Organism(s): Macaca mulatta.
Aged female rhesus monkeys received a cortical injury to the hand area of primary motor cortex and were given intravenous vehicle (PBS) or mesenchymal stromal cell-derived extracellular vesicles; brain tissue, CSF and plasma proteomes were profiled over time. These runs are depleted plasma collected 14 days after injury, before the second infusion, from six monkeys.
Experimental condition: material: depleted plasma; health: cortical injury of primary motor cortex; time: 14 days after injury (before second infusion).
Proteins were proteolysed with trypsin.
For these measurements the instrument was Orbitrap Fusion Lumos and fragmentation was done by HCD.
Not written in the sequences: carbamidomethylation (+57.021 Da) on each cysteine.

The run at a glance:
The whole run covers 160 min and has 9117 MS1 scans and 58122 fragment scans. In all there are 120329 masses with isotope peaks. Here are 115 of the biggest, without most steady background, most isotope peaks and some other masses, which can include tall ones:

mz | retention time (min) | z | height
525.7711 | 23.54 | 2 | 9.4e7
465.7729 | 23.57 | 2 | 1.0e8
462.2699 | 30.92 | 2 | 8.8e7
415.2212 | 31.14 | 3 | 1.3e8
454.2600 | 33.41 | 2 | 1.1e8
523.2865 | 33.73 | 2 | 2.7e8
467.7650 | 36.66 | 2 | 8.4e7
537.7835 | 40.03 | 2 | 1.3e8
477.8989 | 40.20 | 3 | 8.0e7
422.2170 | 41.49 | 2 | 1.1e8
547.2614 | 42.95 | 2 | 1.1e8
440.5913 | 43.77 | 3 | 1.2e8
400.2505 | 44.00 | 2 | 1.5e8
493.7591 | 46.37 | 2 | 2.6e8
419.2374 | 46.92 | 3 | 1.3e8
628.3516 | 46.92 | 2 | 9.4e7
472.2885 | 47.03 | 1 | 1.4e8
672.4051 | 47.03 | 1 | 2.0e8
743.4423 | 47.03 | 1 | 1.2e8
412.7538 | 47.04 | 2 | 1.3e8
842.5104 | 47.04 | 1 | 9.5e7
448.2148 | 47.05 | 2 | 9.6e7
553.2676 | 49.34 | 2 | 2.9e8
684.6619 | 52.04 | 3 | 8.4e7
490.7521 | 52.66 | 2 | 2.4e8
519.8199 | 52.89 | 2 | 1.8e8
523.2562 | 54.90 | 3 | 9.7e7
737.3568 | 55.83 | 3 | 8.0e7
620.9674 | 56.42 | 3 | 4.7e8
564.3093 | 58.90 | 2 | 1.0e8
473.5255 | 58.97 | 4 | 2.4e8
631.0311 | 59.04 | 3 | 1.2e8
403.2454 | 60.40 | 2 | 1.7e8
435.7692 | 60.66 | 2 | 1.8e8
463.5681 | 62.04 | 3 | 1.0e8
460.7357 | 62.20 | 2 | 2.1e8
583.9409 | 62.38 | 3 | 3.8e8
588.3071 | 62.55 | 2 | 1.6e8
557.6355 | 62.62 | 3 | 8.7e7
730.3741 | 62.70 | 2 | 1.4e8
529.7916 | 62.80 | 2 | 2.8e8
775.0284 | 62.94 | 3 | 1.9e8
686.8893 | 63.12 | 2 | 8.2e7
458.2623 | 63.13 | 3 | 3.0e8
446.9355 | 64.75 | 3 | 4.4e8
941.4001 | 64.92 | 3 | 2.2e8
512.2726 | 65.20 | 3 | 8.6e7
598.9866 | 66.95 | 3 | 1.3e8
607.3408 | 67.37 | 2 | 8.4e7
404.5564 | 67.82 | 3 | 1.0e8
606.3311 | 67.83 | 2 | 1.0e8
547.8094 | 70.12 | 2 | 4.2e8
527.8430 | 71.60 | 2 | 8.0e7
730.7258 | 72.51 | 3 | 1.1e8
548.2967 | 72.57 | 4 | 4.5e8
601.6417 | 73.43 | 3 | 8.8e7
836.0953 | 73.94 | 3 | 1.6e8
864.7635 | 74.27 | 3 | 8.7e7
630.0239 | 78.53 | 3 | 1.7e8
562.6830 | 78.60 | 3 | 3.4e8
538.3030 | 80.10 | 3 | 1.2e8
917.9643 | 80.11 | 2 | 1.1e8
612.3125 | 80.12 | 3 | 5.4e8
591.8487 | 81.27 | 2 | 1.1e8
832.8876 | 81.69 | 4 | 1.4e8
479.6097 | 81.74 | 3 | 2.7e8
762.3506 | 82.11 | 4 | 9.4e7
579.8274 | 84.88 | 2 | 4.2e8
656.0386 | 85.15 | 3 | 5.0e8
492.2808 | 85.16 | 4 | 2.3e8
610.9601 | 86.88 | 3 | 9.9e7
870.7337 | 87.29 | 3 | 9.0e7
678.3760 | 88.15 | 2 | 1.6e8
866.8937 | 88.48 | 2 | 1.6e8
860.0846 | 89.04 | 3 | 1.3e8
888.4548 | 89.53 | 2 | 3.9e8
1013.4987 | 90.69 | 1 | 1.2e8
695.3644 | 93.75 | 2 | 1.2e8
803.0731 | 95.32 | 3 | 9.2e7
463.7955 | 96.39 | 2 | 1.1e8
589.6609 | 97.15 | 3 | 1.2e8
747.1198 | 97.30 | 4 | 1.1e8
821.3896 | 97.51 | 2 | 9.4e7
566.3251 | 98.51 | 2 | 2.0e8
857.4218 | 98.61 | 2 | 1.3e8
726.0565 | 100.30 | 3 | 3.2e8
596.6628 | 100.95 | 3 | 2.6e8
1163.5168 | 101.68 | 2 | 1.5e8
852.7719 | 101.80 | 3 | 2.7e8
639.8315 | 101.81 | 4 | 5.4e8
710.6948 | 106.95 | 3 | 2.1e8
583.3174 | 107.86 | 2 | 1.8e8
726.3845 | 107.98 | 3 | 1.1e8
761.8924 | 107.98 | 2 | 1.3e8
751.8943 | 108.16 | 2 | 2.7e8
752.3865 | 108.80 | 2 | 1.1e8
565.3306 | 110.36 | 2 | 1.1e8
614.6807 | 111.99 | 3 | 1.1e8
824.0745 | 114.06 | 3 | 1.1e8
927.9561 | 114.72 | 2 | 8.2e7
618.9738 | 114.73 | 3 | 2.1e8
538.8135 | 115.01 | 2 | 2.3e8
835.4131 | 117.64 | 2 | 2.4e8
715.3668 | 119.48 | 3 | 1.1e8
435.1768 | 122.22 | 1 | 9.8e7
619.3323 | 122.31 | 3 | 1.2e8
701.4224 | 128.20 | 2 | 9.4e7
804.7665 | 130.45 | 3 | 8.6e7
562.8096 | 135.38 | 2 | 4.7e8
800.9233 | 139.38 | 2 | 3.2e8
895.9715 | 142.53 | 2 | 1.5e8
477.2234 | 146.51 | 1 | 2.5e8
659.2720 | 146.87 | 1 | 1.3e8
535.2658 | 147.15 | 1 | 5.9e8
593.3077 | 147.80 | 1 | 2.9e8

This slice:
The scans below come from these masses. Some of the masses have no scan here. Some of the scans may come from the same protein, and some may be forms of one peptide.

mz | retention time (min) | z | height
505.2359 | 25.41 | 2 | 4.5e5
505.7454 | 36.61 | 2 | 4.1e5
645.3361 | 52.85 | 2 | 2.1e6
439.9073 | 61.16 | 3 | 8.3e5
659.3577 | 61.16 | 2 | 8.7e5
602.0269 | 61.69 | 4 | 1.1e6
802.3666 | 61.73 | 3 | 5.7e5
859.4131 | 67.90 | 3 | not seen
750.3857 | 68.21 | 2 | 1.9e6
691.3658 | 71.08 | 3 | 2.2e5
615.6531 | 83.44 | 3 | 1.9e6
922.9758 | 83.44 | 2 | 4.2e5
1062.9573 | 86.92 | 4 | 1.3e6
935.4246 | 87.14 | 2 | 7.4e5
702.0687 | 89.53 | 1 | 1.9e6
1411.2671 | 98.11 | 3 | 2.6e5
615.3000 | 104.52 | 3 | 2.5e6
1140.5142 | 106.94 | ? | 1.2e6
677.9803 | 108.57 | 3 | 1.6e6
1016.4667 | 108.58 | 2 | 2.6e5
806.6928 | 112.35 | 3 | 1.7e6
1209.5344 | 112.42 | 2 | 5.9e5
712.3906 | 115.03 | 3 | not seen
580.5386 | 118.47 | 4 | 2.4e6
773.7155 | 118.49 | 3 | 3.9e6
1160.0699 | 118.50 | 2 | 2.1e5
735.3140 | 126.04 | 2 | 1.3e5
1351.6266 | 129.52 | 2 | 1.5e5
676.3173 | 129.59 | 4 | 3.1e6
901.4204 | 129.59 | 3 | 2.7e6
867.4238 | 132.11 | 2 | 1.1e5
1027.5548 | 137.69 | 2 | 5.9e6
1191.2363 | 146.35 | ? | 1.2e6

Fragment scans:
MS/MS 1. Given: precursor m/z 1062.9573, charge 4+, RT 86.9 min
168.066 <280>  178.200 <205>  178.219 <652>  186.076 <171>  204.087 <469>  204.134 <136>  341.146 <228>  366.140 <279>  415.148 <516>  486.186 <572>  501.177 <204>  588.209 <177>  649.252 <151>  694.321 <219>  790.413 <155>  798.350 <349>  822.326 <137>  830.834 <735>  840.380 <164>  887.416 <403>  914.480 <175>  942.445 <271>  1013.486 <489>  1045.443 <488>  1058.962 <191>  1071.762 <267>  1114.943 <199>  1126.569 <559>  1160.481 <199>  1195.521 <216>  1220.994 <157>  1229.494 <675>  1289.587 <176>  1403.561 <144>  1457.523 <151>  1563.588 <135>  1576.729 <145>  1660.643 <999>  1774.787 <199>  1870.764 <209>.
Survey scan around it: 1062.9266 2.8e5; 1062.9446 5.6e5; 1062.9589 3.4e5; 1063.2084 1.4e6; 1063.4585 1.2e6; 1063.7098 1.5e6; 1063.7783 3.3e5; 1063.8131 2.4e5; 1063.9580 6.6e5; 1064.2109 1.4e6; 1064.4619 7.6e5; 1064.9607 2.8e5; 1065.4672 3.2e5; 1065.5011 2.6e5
Best hit: QSTDAYPDLRSCVNAIPDQCSPLPCNEDGYMSCKDGK [90%]
Protein: Vitamin K-dependent protein S (PROS1, Q28520)
Ion assignments: y14 1660.643, y14++ 830.834, y21++ 1229.494, b5-NH3 486.186, b4-NH3 415.148, y9 1045.443, b16-H2O++ 887.416, internal PDQ 341.146, y6 694.321, y16 1870.764, internal PDQC 501.177, y19-NH3++ 1114.943, y10 1160.481, b16-NH3 1774.787, internal PDQCS 588.209, y21-NH3++ 1220.994, b6-NH3 649.252, y12 1403.561, y2 204.134, y13 1563.588

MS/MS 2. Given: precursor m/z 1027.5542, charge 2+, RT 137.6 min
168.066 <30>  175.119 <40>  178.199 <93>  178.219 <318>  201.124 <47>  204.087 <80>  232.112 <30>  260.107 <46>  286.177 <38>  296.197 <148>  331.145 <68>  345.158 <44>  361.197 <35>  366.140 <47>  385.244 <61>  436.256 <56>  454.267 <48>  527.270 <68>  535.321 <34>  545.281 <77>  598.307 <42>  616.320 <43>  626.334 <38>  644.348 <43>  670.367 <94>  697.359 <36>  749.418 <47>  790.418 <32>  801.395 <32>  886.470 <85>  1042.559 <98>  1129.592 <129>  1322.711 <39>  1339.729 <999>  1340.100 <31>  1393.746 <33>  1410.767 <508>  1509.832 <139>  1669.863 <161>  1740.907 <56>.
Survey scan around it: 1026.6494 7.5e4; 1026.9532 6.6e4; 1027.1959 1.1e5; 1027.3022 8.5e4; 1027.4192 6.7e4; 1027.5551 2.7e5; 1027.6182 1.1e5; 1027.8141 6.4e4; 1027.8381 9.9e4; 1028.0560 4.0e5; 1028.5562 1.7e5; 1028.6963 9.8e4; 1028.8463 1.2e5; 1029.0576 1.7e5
Best hit: VTLACVAPLSGVHFQLWR [75%]; alternatively something unlisted [25%]
Ion assignments: y11 1339.729, y12 1410.767, y14 1669.863, b3-H2O 296.197, y13 1509.832, y9 1129.592, y8 1042.559, y11++ 670.367, y6 886.470, b5 545.281, internal ACV 331.145, b5-H2O 527.270, b4 385.244, y15 1740.907, internal PLSGV 454.267, b2 201.124, y5 749.418, internal CV 260.107, internal LAC 345.158, b6 644.348, y1 175.119, y11-NH3 1322.711, b6-H2O 626.334, internal TLA 286.177, y2 361.197, y12-NH3 1393.746, internal CV-CO 232.112

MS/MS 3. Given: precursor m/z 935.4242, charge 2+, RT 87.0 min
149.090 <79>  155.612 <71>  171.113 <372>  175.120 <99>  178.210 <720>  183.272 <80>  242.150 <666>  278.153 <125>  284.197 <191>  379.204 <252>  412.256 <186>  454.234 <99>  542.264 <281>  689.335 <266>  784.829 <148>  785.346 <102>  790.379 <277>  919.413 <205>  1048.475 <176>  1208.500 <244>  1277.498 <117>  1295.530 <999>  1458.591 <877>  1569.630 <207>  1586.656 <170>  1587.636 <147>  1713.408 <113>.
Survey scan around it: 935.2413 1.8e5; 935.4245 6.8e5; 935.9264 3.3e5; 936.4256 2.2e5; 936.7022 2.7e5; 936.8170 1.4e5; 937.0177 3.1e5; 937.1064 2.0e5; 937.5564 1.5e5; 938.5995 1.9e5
Best hit: AVIQYSCEETFYTMK [99%]
Protein: Mannan-binding lectin serine protease 2 (MASP2, F6SW75)
Ion assignments: y10 1295.530, y11 1458.591, internal IQ 242.150, b2 171.113, y4 542.264, y6 790.379, y5 689.335, y3 379.204, y9 1208.500, y12-NH3 1569.630, y7 919.413, b3 284.197, b4 412.256, y8 1048.475, y12 1586.656, y12-H2O++ 784.829, y2 278.153

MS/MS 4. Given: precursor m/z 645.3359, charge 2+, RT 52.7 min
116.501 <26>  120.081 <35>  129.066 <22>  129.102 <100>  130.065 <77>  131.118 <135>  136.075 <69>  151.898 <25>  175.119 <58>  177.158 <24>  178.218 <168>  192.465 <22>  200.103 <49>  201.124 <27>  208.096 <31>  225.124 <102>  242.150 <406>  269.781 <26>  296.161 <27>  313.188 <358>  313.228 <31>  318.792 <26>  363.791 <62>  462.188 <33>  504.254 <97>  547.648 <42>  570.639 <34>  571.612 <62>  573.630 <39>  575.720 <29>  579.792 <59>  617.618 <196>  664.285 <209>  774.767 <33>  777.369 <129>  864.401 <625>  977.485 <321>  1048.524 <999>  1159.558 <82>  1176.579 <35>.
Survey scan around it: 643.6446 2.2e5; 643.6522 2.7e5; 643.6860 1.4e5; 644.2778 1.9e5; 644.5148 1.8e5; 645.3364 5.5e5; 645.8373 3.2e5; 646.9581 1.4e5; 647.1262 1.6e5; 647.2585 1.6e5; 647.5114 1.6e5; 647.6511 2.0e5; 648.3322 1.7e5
Best hit: IQALSLCSNQR [99%]
Protein: a variant or close relative of Vitamin K-dependent protein S (PROS1, Q28520)
Ion assignments: y9 1048.524, y7 864.401, b2 242.150, b3 313.188, y8 977.485, y5 664.285, y6 777.369, b2-NH3 225.124, y4 504.254, y10-NH3 1159.558, y10-H2O++ 579.792, y1 175.119, internal QA 200.103, y10 1176.579, b3-NH3 296.161, internal LS 201.124

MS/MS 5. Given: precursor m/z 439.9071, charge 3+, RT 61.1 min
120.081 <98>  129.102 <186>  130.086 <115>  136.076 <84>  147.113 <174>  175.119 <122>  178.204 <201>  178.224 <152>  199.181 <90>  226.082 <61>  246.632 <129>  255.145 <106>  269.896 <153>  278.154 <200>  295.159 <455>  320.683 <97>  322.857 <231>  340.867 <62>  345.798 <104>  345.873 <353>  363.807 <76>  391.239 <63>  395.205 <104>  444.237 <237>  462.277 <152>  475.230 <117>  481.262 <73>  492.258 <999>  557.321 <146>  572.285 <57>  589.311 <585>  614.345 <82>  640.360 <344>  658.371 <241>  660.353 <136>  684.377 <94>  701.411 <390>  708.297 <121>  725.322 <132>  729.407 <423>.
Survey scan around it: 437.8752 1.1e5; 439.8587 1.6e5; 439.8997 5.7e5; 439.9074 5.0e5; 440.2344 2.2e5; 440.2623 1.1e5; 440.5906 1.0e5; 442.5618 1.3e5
Best hit: RWTLTAPPGYR [99%]
Protein: Mannan-binding lectin serine protease 2 (MASP2, F6SW75)
Ion assignments: y4 492.258, y5 589.311, y5++ 295.159, b6 729.407, a6 701.411, b5-H2O 640.360, b5 658.371, b3 444.237, b4 557.321, y6 660.353, y4++ 246.632, y1 175.119, y4-NH3 475.230, y3 395.205, b5-H2O++ 320.683, imm Y 136.076, y5-NH3 572.285

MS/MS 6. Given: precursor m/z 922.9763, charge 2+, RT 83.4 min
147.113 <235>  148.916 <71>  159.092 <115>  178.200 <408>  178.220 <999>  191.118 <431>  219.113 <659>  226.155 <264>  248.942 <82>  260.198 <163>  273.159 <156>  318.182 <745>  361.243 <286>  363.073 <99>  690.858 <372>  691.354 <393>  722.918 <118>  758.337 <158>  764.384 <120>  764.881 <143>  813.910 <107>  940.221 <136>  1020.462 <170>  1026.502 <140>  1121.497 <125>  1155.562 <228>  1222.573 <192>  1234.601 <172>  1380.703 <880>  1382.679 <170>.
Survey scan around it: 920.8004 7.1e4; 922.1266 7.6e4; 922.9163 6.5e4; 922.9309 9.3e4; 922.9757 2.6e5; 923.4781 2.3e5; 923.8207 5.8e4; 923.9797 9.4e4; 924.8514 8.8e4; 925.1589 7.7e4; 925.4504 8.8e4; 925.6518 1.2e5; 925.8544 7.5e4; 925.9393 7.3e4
Best hit: AFVFPKESDNSYVTLK [99%]
Protein: Pentraxin family member (CRP, F7DHQ1)
Ion assignments: y12 1380.703, b3 318.182, b2 219.113, a2 191.118, y12++ 13C 691.354, y12++ 690.858, y3 361.243, internal PK 226.155, y1 147.113, y10 1155.562, b11 1222.573, y2 260.198, y13++ 13C 764.881, y9 1026.502, y13++ 764.384, y14++ 813.910

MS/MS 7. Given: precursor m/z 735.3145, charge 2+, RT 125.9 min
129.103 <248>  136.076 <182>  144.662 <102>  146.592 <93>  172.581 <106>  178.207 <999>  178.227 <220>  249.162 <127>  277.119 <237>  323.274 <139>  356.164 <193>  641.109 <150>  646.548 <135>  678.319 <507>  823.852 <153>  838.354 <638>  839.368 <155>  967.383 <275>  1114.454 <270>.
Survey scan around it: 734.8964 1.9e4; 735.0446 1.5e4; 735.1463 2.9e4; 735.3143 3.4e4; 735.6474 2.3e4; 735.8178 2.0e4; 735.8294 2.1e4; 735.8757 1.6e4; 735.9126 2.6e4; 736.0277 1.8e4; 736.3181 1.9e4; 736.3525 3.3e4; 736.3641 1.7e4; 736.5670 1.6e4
Best hit: no reliable match

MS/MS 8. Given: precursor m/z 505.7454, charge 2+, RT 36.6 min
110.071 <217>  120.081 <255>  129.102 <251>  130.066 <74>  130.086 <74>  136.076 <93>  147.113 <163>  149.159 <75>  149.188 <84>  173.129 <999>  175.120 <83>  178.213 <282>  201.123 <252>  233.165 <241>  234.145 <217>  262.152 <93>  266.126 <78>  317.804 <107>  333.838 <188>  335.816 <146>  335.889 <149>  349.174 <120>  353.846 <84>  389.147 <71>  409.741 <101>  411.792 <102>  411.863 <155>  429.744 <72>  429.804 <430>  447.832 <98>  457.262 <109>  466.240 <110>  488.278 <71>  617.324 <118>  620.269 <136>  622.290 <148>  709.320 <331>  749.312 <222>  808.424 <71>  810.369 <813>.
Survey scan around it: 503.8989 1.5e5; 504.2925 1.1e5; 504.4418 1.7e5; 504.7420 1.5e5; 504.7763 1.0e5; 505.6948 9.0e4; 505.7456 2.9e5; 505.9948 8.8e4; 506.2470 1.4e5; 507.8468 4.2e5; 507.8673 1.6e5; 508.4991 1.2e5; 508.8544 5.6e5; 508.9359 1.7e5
Best hit: SLTSCLDSK [99%]
Protein: Apolipoprotein M (APOM, F7CSV4)
Ion assignments: a2 173.129, y7 810.369, y6 709.320, b2 201.123, y1-H2O 129.102, y2 234.145, y1 147.113, y5 622.290, y3 349.174, y1-NH3 130.086, internal CLD 389.147

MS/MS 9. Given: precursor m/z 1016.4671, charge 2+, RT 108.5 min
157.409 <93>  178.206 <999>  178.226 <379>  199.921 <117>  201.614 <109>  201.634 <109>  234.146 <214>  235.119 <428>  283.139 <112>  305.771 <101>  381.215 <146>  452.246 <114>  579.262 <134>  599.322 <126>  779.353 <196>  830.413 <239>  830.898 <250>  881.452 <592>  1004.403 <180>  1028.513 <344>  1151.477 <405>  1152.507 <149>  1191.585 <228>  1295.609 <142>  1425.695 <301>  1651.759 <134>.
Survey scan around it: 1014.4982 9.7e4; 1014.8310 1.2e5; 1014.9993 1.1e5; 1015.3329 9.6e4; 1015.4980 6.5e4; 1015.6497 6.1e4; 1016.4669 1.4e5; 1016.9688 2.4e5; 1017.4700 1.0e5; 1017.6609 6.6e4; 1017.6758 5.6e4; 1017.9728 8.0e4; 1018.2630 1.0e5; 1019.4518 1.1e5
Best hit: AGEDPHSFYFPGQFAFSK [99%]
Protein: Retinoic acid receptor responder protein 2 (RARRES2, H9H322)
Ion assignments: y8 881.452, internal PH 235.119, b10 1151.477, y9 1028.513, y12 1425.695, y14++ 830.413, y10 1191.585, y2 234.146, internal PHSFYF 779.353, b9 1004.403, y3 381.215, y5 599.322, y4 452.246, internal PGQ 283.139

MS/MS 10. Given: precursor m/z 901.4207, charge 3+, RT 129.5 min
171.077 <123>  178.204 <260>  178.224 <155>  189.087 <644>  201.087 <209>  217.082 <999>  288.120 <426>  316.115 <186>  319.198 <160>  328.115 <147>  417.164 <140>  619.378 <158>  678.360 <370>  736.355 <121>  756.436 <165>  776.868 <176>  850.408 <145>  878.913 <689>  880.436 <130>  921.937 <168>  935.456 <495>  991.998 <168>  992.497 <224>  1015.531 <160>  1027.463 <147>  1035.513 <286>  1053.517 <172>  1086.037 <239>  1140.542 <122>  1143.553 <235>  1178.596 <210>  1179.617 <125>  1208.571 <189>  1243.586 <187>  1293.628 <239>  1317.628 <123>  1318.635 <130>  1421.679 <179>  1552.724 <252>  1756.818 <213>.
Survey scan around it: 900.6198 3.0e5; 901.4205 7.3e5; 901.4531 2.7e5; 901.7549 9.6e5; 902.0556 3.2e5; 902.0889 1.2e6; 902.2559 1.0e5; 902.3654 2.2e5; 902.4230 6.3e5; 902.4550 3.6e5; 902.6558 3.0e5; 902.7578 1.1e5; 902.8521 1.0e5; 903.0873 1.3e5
Best hit: SEAEDTSLLGFMQDYMQHATKTAK [99%]
Protein: Apolipoprotein C-III (EGK_06927, G7NC97)
Ion assignments: b2 217.082, y15++ 878.913, a2 189.087, y16++ 935.456, b3 288.120, y18++ 1035.513, y13 1552.724, y19++ 1086.037, y11 1293.628, y20++ 1143.553, y17++ 13C 992.497, y15 1756.818, y10 1178.596, internal EA 201.087, y22++ 1243.586, internal AED 316.115, y12 1421.679, y13++ 776.868, y17++ 991.998, y7 756.436, y3 319.198, y9 1015.531, y6 619.378, y14++ 850.408, b4 417.164

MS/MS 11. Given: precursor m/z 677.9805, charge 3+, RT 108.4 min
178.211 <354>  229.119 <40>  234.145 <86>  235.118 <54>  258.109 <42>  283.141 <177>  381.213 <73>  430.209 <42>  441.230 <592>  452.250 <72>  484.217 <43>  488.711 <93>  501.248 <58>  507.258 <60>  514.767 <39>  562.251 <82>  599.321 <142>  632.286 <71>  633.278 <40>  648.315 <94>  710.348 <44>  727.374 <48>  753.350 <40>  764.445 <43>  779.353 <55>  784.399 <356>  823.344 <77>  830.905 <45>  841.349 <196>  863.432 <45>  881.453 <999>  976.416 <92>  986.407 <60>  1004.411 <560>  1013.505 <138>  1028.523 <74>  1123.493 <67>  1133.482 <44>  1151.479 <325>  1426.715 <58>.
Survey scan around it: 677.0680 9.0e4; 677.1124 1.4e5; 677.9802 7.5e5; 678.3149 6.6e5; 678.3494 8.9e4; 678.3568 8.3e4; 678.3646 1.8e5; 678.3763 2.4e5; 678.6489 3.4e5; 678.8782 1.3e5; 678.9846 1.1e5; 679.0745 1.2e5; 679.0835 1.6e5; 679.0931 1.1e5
Same neutral mass as scan 9, at another charge and at about the same time. Shared peaks include scan 9's b9, b10, y2, y3, y4, y5, y8 and y9.
Best hit: AGEDPHSFYFPGQFAFSK [99%]
Protein: Retinoic acid receptor responder protein 2 (RARRES2, H9H322)
Ion assignments: y8 881.453, y8++ 441.230, b9 1004.411, y7 784.399, b10 1151.479, b8 841.349, internal PGQ 283.141, y5 599.321, internal PGQFAF 648.315, a9 976.416, y2 234.145, b8-H2O 823.344, y9 1028.523, y3 381.213, y4 452.250, internal PHSFY 632.286, a10 1123.493, b9-H2O 986.407, internal PGQFA 501.248, internal PHSFYF 779.353, internal PH 235.118, y6 727.374, y6-NH3 710.348, b3 258.109, internal FPGQ 430.209, y9++ 514.767

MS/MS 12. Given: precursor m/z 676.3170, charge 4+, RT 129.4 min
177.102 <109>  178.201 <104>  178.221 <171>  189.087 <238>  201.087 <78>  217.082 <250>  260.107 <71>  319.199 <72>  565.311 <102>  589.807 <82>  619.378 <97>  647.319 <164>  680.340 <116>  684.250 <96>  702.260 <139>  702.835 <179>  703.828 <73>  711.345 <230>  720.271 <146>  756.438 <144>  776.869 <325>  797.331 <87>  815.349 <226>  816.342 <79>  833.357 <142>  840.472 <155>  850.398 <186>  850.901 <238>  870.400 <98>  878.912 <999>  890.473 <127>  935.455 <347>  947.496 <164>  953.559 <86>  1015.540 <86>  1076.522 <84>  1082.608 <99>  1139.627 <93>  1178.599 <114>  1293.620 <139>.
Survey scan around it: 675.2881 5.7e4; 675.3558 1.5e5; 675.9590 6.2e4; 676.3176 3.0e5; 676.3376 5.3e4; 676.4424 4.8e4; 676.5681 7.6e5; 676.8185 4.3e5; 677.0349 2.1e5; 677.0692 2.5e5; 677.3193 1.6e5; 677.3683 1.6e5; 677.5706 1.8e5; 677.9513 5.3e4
The same neutral mass as scan 10, in a different charge state and at about the same time. Shared peaks include scan 10's y7, y9, y10, y11, y13++, y14++, y15++ and y16++.
Best hit: SEAEDTSLLGFMQDYMQHATKTAK [99%]
Protein: Apolipoprotein C-III (EGK_06927, G7NC97)
Ion assignments: y15++ 878.912, y16++ 935.455, y13++ 776.869, b2 217.082, a2 189.087, y14++ 13C 850.901, y12++ 711.345, b8-H2O 815.349, y14++ 850.398, y12-NH3++ 702.835, y11++ 647.319, b7 720.271, y7 756.438, b8 833.357, y11 1293.620, b7-H2O 702.260, y10 1178.599, y15-NH3++ 870.400, y6 619.378, y9 1015.540, y10++ 589.807, internal EA 201.087, y3 319.199, internal MQ 260.107

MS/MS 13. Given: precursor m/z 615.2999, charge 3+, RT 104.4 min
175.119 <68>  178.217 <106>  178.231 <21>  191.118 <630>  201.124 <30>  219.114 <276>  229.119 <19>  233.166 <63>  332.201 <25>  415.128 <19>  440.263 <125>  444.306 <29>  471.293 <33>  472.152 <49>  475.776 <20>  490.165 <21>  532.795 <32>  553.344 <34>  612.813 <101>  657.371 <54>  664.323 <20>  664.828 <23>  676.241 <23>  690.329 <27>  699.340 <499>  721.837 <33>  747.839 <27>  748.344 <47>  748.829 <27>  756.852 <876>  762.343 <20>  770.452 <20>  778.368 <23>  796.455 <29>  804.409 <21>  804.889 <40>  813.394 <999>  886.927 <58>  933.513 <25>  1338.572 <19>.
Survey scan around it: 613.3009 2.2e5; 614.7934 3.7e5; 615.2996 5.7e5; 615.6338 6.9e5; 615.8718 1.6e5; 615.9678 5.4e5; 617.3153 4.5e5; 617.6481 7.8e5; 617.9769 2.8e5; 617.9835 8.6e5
Best hit: AFLIILCCDDERYR [65%]; alternatively something unlisted [35%]
Protein: 5-hydroxytryptamine receptor 4 (HTR4, F7CPB3), if the peptide is right
Ion assignments: y12++ 813.394, y11++ 756.852, a2 191.118, b2 219.114, y1 175.119, y13++ 886.927, y11-NH3++ 748.344, y12-NH3++ 804.889, b3 332.201

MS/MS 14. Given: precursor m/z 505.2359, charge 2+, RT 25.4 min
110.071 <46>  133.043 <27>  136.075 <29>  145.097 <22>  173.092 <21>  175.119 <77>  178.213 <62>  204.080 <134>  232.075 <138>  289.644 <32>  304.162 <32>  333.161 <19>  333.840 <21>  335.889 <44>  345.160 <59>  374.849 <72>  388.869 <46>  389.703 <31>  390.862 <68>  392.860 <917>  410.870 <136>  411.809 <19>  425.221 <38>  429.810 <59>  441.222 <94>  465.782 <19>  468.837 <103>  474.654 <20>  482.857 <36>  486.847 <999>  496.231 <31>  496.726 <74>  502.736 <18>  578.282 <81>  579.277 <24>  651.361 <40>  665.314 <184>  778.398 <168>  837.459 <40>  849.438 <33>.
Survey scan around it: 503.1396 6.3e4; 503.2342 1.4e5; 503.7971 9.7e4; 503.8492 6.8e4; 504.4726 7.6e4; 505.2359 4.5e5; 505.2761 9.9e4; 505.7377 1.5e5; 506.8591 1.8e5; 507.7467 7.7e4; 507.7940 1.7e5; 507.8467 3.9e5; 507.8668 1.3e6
Best hit: unassigned

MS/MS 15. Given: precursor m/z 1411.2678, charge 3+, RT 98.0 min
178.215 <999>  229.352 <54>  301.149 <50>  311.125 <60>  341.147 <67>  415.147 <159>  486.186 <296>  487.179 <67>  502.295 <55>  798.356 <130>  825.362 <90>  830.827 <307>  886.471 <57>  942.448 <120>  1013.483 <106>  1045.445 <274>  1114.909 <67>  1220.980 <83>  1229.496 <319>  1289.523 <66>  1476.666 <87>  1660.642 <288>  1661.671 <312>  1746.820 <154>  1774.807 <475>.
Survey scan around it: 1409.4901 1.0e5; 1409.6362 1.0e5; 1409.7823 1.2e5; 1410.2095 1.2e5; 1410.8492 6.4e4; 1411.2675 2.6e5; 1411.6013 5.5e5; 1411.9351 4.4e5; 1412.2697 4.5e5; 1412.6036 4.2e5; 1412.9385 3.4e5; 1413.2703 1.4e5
Relative to scan 1, this peptide measures about 17.02 Da lighter. Recurring here: that scan's y9, y14, y14++ and y21++.
Best hit: [-17.0265]-QSTDAYPDLRSCVNAIPDQCSPLPCNEDGYMSCKDGK [60%]; alternatively something unlisted [40%]
Protein: Vitamin K-dependent protein S (PROS1, Q28520), if the peptide is right
Ion assignments: b16 1774.807, y21++ 1229.496, y14++ 830.827, b5 486.186, y14 1660.642, y9 1045.445, b4 415.147, a16 1746.820, y7 825.362, b13 1476.666, y21-NH3++ 1220.980, internal PDQ 341.147, y11 1289.523, y3-H2O 301.149

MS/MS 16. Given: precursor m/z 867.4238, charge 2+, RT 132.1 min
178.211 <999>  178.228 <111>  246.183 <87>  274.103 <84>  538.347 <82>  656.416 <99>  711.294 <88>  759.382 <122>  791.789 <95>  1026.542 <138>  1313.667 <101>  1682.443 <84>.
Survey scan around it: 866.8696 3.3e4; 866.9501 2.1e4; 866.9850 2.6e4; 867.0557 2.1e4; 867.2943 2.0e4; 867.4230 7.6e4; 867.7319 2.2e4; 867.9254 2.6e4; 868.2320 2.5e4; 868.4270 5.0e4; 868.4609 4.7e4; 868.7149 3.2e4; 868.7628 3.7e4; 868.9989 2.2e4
Best hit: TDGFSSLKDYWSTVK [90%]
Protein: Apolipoprotein C-III (EGK_06927, G7NC97)
Ion assignments: y8 1026.542, y13++ 759.382, y11 1313.667, y2 246.183, b3 274.103

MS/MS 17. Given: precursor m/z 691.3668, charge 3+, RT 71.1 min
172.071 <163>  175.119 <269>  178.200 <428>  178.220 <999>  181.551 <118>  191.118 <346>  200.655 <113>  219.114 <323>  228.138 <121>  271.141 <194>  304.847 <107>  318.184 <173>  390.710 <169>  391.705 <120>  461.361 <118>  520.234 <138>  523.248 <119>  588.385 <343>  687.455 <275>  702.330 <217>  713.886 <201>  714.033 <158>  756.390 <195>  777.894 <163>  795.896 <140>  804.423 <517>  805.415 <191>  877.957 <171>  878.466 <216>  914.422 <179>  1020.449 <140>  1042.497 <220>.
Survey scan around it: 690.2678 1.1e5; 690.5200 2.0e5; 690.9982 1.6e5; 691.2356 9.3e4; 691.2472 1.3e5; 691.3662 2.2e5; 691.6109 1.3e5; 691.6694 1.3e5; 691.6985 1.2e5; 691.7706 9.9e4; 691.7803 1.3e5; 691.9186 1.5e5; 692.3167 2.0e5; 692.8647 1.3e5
Against scan 6, the neutral mass is about 227.14 Da heavier. Recurring here: scan 6's b2 and b3. Shifted by that mass, divided by the ion's charge: scan 6's y3 to 588.385 (y5 here), y12++ to 804.423 (y14++ here), y13++ to 877.957 (y15++ here).
Best hit: AFVFPKESDNSYVTLKAR [90%]
Protein: Pentraxin family member (CRP, F7DHQ1)
Ion assignments: y14++ 804.423, a2 191.118, y5 588.385, b2 219.114, y6 687.455, y1 175.119, y15++ 13C 878.466, b3 318.184, y15++ 877.957, y14-NH3++ 795.896

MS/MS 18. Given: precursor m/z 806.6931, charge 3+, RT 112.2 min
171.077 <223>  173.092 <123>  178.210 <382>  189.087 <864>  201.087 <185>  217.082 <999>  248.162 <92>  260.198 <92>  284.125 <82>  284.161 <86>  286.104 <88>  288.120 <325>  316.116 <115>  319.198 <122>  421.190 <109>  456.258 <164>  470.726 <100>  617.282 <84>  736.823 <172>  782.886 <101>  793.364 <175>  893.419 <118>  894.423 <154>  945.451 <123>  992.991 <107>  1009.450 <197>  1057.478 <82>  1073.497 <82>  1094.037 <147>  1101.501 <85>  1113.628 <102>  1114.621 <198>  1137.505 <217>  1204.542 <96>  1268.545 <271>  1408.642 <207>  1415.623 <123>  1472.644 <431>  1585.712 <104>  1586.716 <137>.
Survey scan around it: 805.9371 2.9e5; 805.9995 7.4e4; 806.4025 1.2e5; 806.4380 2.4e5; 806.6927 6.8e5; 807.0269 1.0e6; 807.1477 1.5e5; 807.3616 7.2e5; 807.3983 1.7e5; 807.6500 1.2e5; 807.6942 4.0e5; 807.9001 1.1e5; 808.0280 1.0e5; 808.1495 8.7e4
Against scan 12, the neutral mass is about 284.18 Da lighter. Shared peaks include that scan's b2. Shifted by that mass, divided by the ion's charge: scan 12's y10 to 894.423 (y7 here), y11 to 1009.450 (y8 here), y15++ to 736.823 (y12++ here), y16++ to 793.364 (y13++ here).
Best hit: SEAEDTSLLGFMQDYM[+15.9949]QHATK [99%]
Protein: Apolipoprotein C-III (EGK_06927, G7NC97)
Ion assignments: b2 217.082, a2 189.087, y12 1472.644, b3 288.120, y10 1268.545, y9 1137.505, y12-CH4SO 1408.642, y8 1009.450, internal EA 201.087, y13++ 793.364, y12++ 736.823, y4 456.258, y7 894.423, y13 13C 1586.716, y8-CH4SO 945.451, y11 1415.623, internal AT 173.092, y3 319.198, y15++ 893.419, internal AED 316.116, y13 1585.712, y10-CH4SO 1204.542, y2 248.162, y19++ 1101.501, y18-NH3++ 1057.478

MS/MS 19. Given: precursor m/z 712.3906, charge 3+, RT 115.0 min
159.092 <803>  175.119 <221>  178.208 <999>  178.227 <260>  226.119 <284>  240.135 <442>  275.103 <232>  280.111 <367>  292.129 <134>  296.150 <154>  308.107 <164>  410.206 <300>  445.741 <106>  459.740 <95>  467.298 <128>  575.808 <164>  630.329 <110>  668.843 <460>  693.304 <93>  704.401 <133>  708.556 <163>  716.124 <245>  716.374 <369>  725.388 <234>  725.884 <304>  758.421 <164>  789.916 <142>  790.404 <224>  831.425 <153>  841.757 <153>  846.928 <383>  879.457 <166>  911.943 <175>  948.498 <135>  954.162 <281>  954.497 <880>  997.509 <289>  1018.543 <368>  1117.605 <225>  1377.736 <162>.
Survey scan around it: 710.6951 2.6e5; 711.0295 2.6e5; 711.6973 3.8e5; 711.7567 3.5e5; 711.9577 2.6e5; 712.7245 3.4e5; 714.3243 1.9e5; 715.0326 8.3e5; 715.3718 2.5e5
Best hit: ALKYEVQGEVFIKPQLWS [90%]
Protein: Pentraxin family member (CRP, F7DHQ1)
Ion assignments: imm W 159.092, y12++ 716.374, b10 1117.605, y6 758.421, b12 1377.736, y2 292.129, b6 704.401, y5 630.329

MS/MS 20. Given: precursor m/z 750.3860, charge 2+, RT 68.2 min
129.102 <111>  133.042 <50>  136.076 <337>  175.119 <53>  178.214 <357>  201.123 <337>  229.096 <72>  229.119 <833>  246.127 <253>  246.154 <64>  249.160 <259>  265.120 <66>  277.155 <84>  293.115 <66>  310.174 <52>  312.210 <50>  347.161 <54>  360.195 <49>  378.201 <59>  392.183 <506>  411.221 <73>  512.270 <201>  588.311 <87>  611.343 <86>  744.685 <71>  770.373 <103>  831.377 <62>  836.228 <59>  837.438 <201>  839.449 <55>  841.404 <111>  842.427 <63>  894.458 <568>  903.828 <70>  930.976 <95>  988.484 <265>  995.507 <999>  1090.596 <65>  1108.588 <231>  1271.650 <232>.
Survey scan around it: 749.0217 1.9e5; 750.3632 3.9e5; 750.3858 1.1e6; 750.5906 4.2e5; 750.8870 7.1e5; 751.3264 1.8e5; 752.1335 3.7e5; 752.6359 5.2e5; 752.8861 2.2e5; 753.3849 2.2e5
Best hit: VEYITGPEVTTYK [99%]
Protein: Mannan-binding lectin serine protease 2 (MASP2, F6SW75)
Ion assignments: y9 995.507, b2 229.119, y8 894.458, b3 392.183, imm Y 136.076, a2 201.123, b9 988.484, internal YI-CO 249.160, y11 1271.650, y10 1108.588, y4 512.270, y7 837.438, y1-H2O 129.102, b5-H2O 588.311, y5 611.343, internal YI 277.155, y3 411.221, internal EY 293.115, internal TY 265.120, y10-H2O 1090.596, internal YIT 378.201, y2 310.174, internal YIT-H2O 360.195

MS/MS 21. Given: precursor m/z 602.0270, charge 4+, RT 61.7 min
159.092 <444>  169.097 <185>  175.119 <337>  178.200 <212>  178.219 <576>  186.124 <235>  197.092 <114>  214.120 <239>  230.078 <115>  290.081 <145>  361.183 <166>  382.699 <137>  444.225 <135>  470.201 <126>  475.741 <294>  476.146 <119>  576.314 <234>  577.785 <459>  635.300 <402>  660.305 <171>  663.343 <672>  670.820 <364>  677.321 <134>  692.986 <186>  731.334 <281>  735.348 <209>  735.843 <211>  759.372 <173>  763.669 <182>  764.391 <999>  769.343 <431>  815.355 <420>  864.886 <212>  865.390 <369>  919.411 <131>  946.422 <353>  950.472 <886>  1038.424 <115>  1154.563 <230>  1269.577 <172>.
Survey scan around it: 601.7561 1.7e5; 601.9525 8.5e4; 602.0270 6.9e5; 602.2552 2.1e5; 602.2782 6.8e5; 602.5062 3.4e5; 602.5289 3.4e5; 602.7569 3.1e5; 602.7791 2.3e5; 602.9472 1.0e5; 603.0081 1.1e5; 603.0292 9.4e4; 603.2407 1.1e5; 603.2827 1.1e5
Best hit: VNDGKYVCEADGFWTSSKGER [99%]
Protein: Mannan-binding lectin serine protease 2 (MASP2, F6SW75)
Ion assignments: y7 764.391, y8 950.472, y6 663.343, y10++ 577.785, imm W 159.092, y20+++ 769.343, y14++ 815.355, y11++ 635.300, y15++ 13C 865.390, y12++ 670.820, y16++ 946.422, y1 175.119, y8++ 475.741, y19+++ 731.334, b2 214.120, a2 186.124, y5 576.314, y10 1154.563, y15++ 864.886, y13++ 13C 735.843, y13++ 735.348, y18+++ 692.986, b7-NH3 759.372, y11 1269.577, b6-NH3 660.305, y3 361.183, internal CE 290.081, y7++ 382.699, b6 677.321, b8-NH3 919.411, internal CEAD 476.146, internal ND 230.078, b2-NH3 197.092

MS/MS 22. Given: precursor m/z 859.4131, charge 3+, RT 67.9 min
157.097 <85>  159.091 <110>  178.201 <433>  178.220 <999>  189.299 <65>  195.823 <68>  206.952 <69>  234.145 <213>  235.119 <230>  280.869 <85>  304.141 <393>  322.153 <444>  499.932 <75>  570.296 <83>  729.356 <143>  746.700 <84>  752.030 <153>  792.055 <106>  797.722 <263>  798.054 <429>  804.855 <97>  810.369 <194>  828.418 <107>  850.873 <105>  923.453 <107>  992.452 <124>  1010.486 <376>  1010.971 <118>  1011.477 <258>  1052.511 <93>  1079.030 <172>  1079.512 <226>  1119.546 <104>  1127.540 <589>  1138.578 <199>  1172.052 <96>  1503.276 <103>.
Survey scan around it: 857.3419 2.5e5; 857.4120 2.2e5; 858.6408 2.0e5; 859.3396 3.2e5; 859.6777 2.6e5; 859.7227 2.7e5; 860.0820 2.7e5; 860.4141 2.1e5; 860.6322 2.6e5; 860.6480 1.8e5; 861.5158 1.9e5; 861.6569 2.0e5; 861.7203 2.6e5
Best hit: SPHPPEKCVEEFKSLTSCLDSK via the M+1 peak [90%]
Protein: Apolipoprotein M (APOM, F7CSV4)
Ion assignments: y19++ 1127.540, b3 322.153, y20+++ 13C 798.054, b3-H2O 304.141, y9 1010.486, y20+++ 797.722, y2 234.145, y10 1138.578, y7 810.369, y18++ 1079.030, y19+++ 752.030, y8 923.453, a2 157.097

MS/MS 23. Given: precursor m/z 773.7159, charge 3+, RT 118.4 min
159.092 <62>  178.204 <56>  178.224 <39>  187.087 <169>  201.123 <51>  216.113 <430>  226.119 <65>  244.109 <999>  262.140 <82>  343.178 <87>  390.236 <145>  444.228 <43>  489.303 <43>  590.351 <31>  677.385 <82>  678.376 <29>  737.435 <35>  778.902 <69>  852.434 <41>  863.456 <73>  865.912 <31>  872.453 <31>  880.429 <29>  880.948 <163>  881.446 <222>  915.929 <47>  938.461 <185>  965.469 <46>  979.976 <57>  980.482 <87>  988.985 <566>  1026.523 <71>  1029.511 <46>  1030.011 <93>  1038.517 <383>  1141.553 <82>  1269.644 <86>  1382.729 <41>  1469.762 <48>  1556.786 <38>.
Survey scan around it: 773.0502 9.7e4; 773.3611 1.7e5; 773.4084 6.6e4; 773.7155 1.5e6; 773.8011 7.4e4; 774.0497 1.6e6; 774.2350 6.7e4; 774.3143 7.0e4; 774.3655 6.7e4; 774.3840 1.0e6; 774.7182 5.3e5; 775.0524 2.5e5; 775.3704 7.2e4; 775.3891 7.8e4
Best hit: GWVTDGFSSLKDYWSTVKDK [99%]
Protein: Apolipoprotein C-III (EGK_06927, G7NC97)
Ion assignments: b2 244.109, y17++ 988.985, a2 216.113, y18++ 1038.517, y15++ 13C 881.446, y16++ 938.461, y15++ 880.948, y3 390.236, y18-NH3++ 1030.011, y17-NH3++ 980.482, b3 343.178, y10 1269.644, y2 262.140, y6 677.385, y9 1141.553, y7 863.456, y8 1026.523, y13++ 778.902, imm W 159.092, y17-H2O++ 979.976, internal VT 201.123, y12 1469.762, b16++ 915.929, b18++ 1029.511, b4 444.228, y4 489.303, y14++ 852.434, y11 1382.729, y13 1556.786, y5 590.351

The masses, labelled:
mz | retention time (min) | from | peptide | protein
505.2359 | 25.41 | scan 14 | unassigned | -
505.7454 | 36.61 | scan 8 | SLTSCLDSK | APOM
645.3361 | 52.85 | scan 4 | IQALSLCSNQR | a variant or close relative of PROS1
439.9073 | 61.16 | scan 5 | RWTLTAPPGYR | MASP2
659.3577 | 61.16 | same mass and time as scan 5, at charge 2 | RWTLTAPPGYR | MASP2
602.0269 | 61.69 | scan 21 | VNDGKYVCEADGFWTSSKGER | MASP2
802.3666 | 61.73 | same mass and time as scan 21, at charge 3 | VNDGKYVCEADGFWTSSKGER | MASP2
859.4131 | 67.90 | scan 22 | SPHPPEKCVEEFKSLTSCLDSK via the M+1 peak | APOM
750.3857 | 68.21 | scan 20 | VEYITGPEVTTYK | MASP2
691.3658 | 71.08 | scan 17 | AFVFPKESDNSYVTLKAR | CRP
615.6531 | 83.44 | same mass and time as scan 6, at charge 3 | AFVFPKESDNSYVTLK | CRP
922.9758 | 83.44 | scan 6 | AFVFPKESDNSYVTLK | CRP
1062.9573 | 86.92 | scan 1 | QSTDAYPDLRSCVNAIPDQCSPLPCNEDGYMSCKDGK | PROS1
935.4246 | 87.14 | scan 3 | AVIQYSCEETFYTMK | MASP2
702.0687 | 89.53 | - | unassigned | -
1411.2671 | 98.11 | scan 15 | [-17.0265]-QSTDAYPDLRSCVNAIPDQCSPLPCNEDGYMSCKDGK (uncertain) | PROS1, if the peptide is right
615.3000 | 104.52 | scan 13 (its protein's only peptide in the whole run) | AFLIILCCDDERYR (uncertain) | HTR4, if the peptide is right (rests on one peptide)
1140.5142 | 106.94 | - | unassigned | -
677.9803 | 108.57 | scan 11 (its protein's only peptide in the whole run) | AGEDPHSFYFPGQFAFSK | RARRES2 (rests on one peptide)
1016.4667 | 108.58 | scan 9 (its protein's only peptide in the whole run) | AGEDPHSFYFPGQFAFSK | RARRES2 (rests on one peptide)
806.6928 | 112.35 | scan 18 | SEAEDTSLLGFMQDYM[+15.9949]QHATK | Apolipoprotein C-III (G7NC97)
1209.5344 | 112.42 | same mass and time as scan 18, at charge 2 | SEAEDTSLLGFMQDYM[+15.9949]QHATK | Apolipoprotein C-III (G7NC97)
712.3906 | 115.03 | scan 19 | ALKYEVQGEVFIKPQLWS | CRP
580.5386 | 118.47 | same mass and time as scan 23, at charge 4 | GWVTDGFSSLKDYWSTVKDK | Apolipoprotein C-III (G7NC97)
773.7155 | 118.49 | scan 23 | GWVTDGFSSLKDYWSTVKDK | Apolipoprotein C-III (G7NC97)
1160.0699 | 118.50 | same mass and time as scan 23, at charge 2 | GWVTDGFSSLKDYWSTVKDK | Apolipoprotein C-III (G7NC97)
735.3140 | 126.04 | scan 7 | unassigned | -
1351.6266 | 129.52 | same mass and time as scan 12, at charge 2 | SEAEDTSLLGFMQDYMQHATKTAK | Apolipoprotein C-III (G7NC97)
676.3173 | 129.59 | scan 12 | SEAEDTSLLGFMQDYMQHATKTAK | Apolipoprotein C-III (G7NC97)
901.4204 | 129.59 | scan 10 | SEAEDTSLLGFMQDYMQHATKTAK | Apolipoprotein C-III (G7NC97)
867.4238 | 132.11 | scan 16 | TDGFSSLKDYWSTVK | Apolipoprotein C-III (G7NC97)
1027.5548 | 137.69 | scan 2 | VTLACVAPLSGVHFQLWR (uncertain) | -
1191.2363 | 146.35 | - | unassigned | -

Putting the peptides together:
- Scans 1 and 4: 2 peptides of Vitamin K-dependent protein S (PROS1, Q28520) or of its close relatives. Scan 15 may belong here too.
- Scans 3, 5, 20 and 21: 4 peptides of Mannan-binding lectin serine protease 2 (MASP2, F6SW75). These scans cover residues 46-56 and 377-425 of its 686 residues.
- Scans 6, 17 and 19: 3 peptides of Pentraxin family member (CRP, F7DHQ1). These scans cover residues 26-43 and 207-224 of its 224 residues.
- Scans 8 and 22: 2 peptides of Apolipoprotein M (APOM, F7CSV4). These scans cover residues 150-171 of its 188 residues.
- Scans 10, 12, 16, 18 and 23: 4 peptides of Apolipoprotein C-III (EGK_06927, G7NC97). These scans cover residues 39-62 and 79-98 of its 117 residues.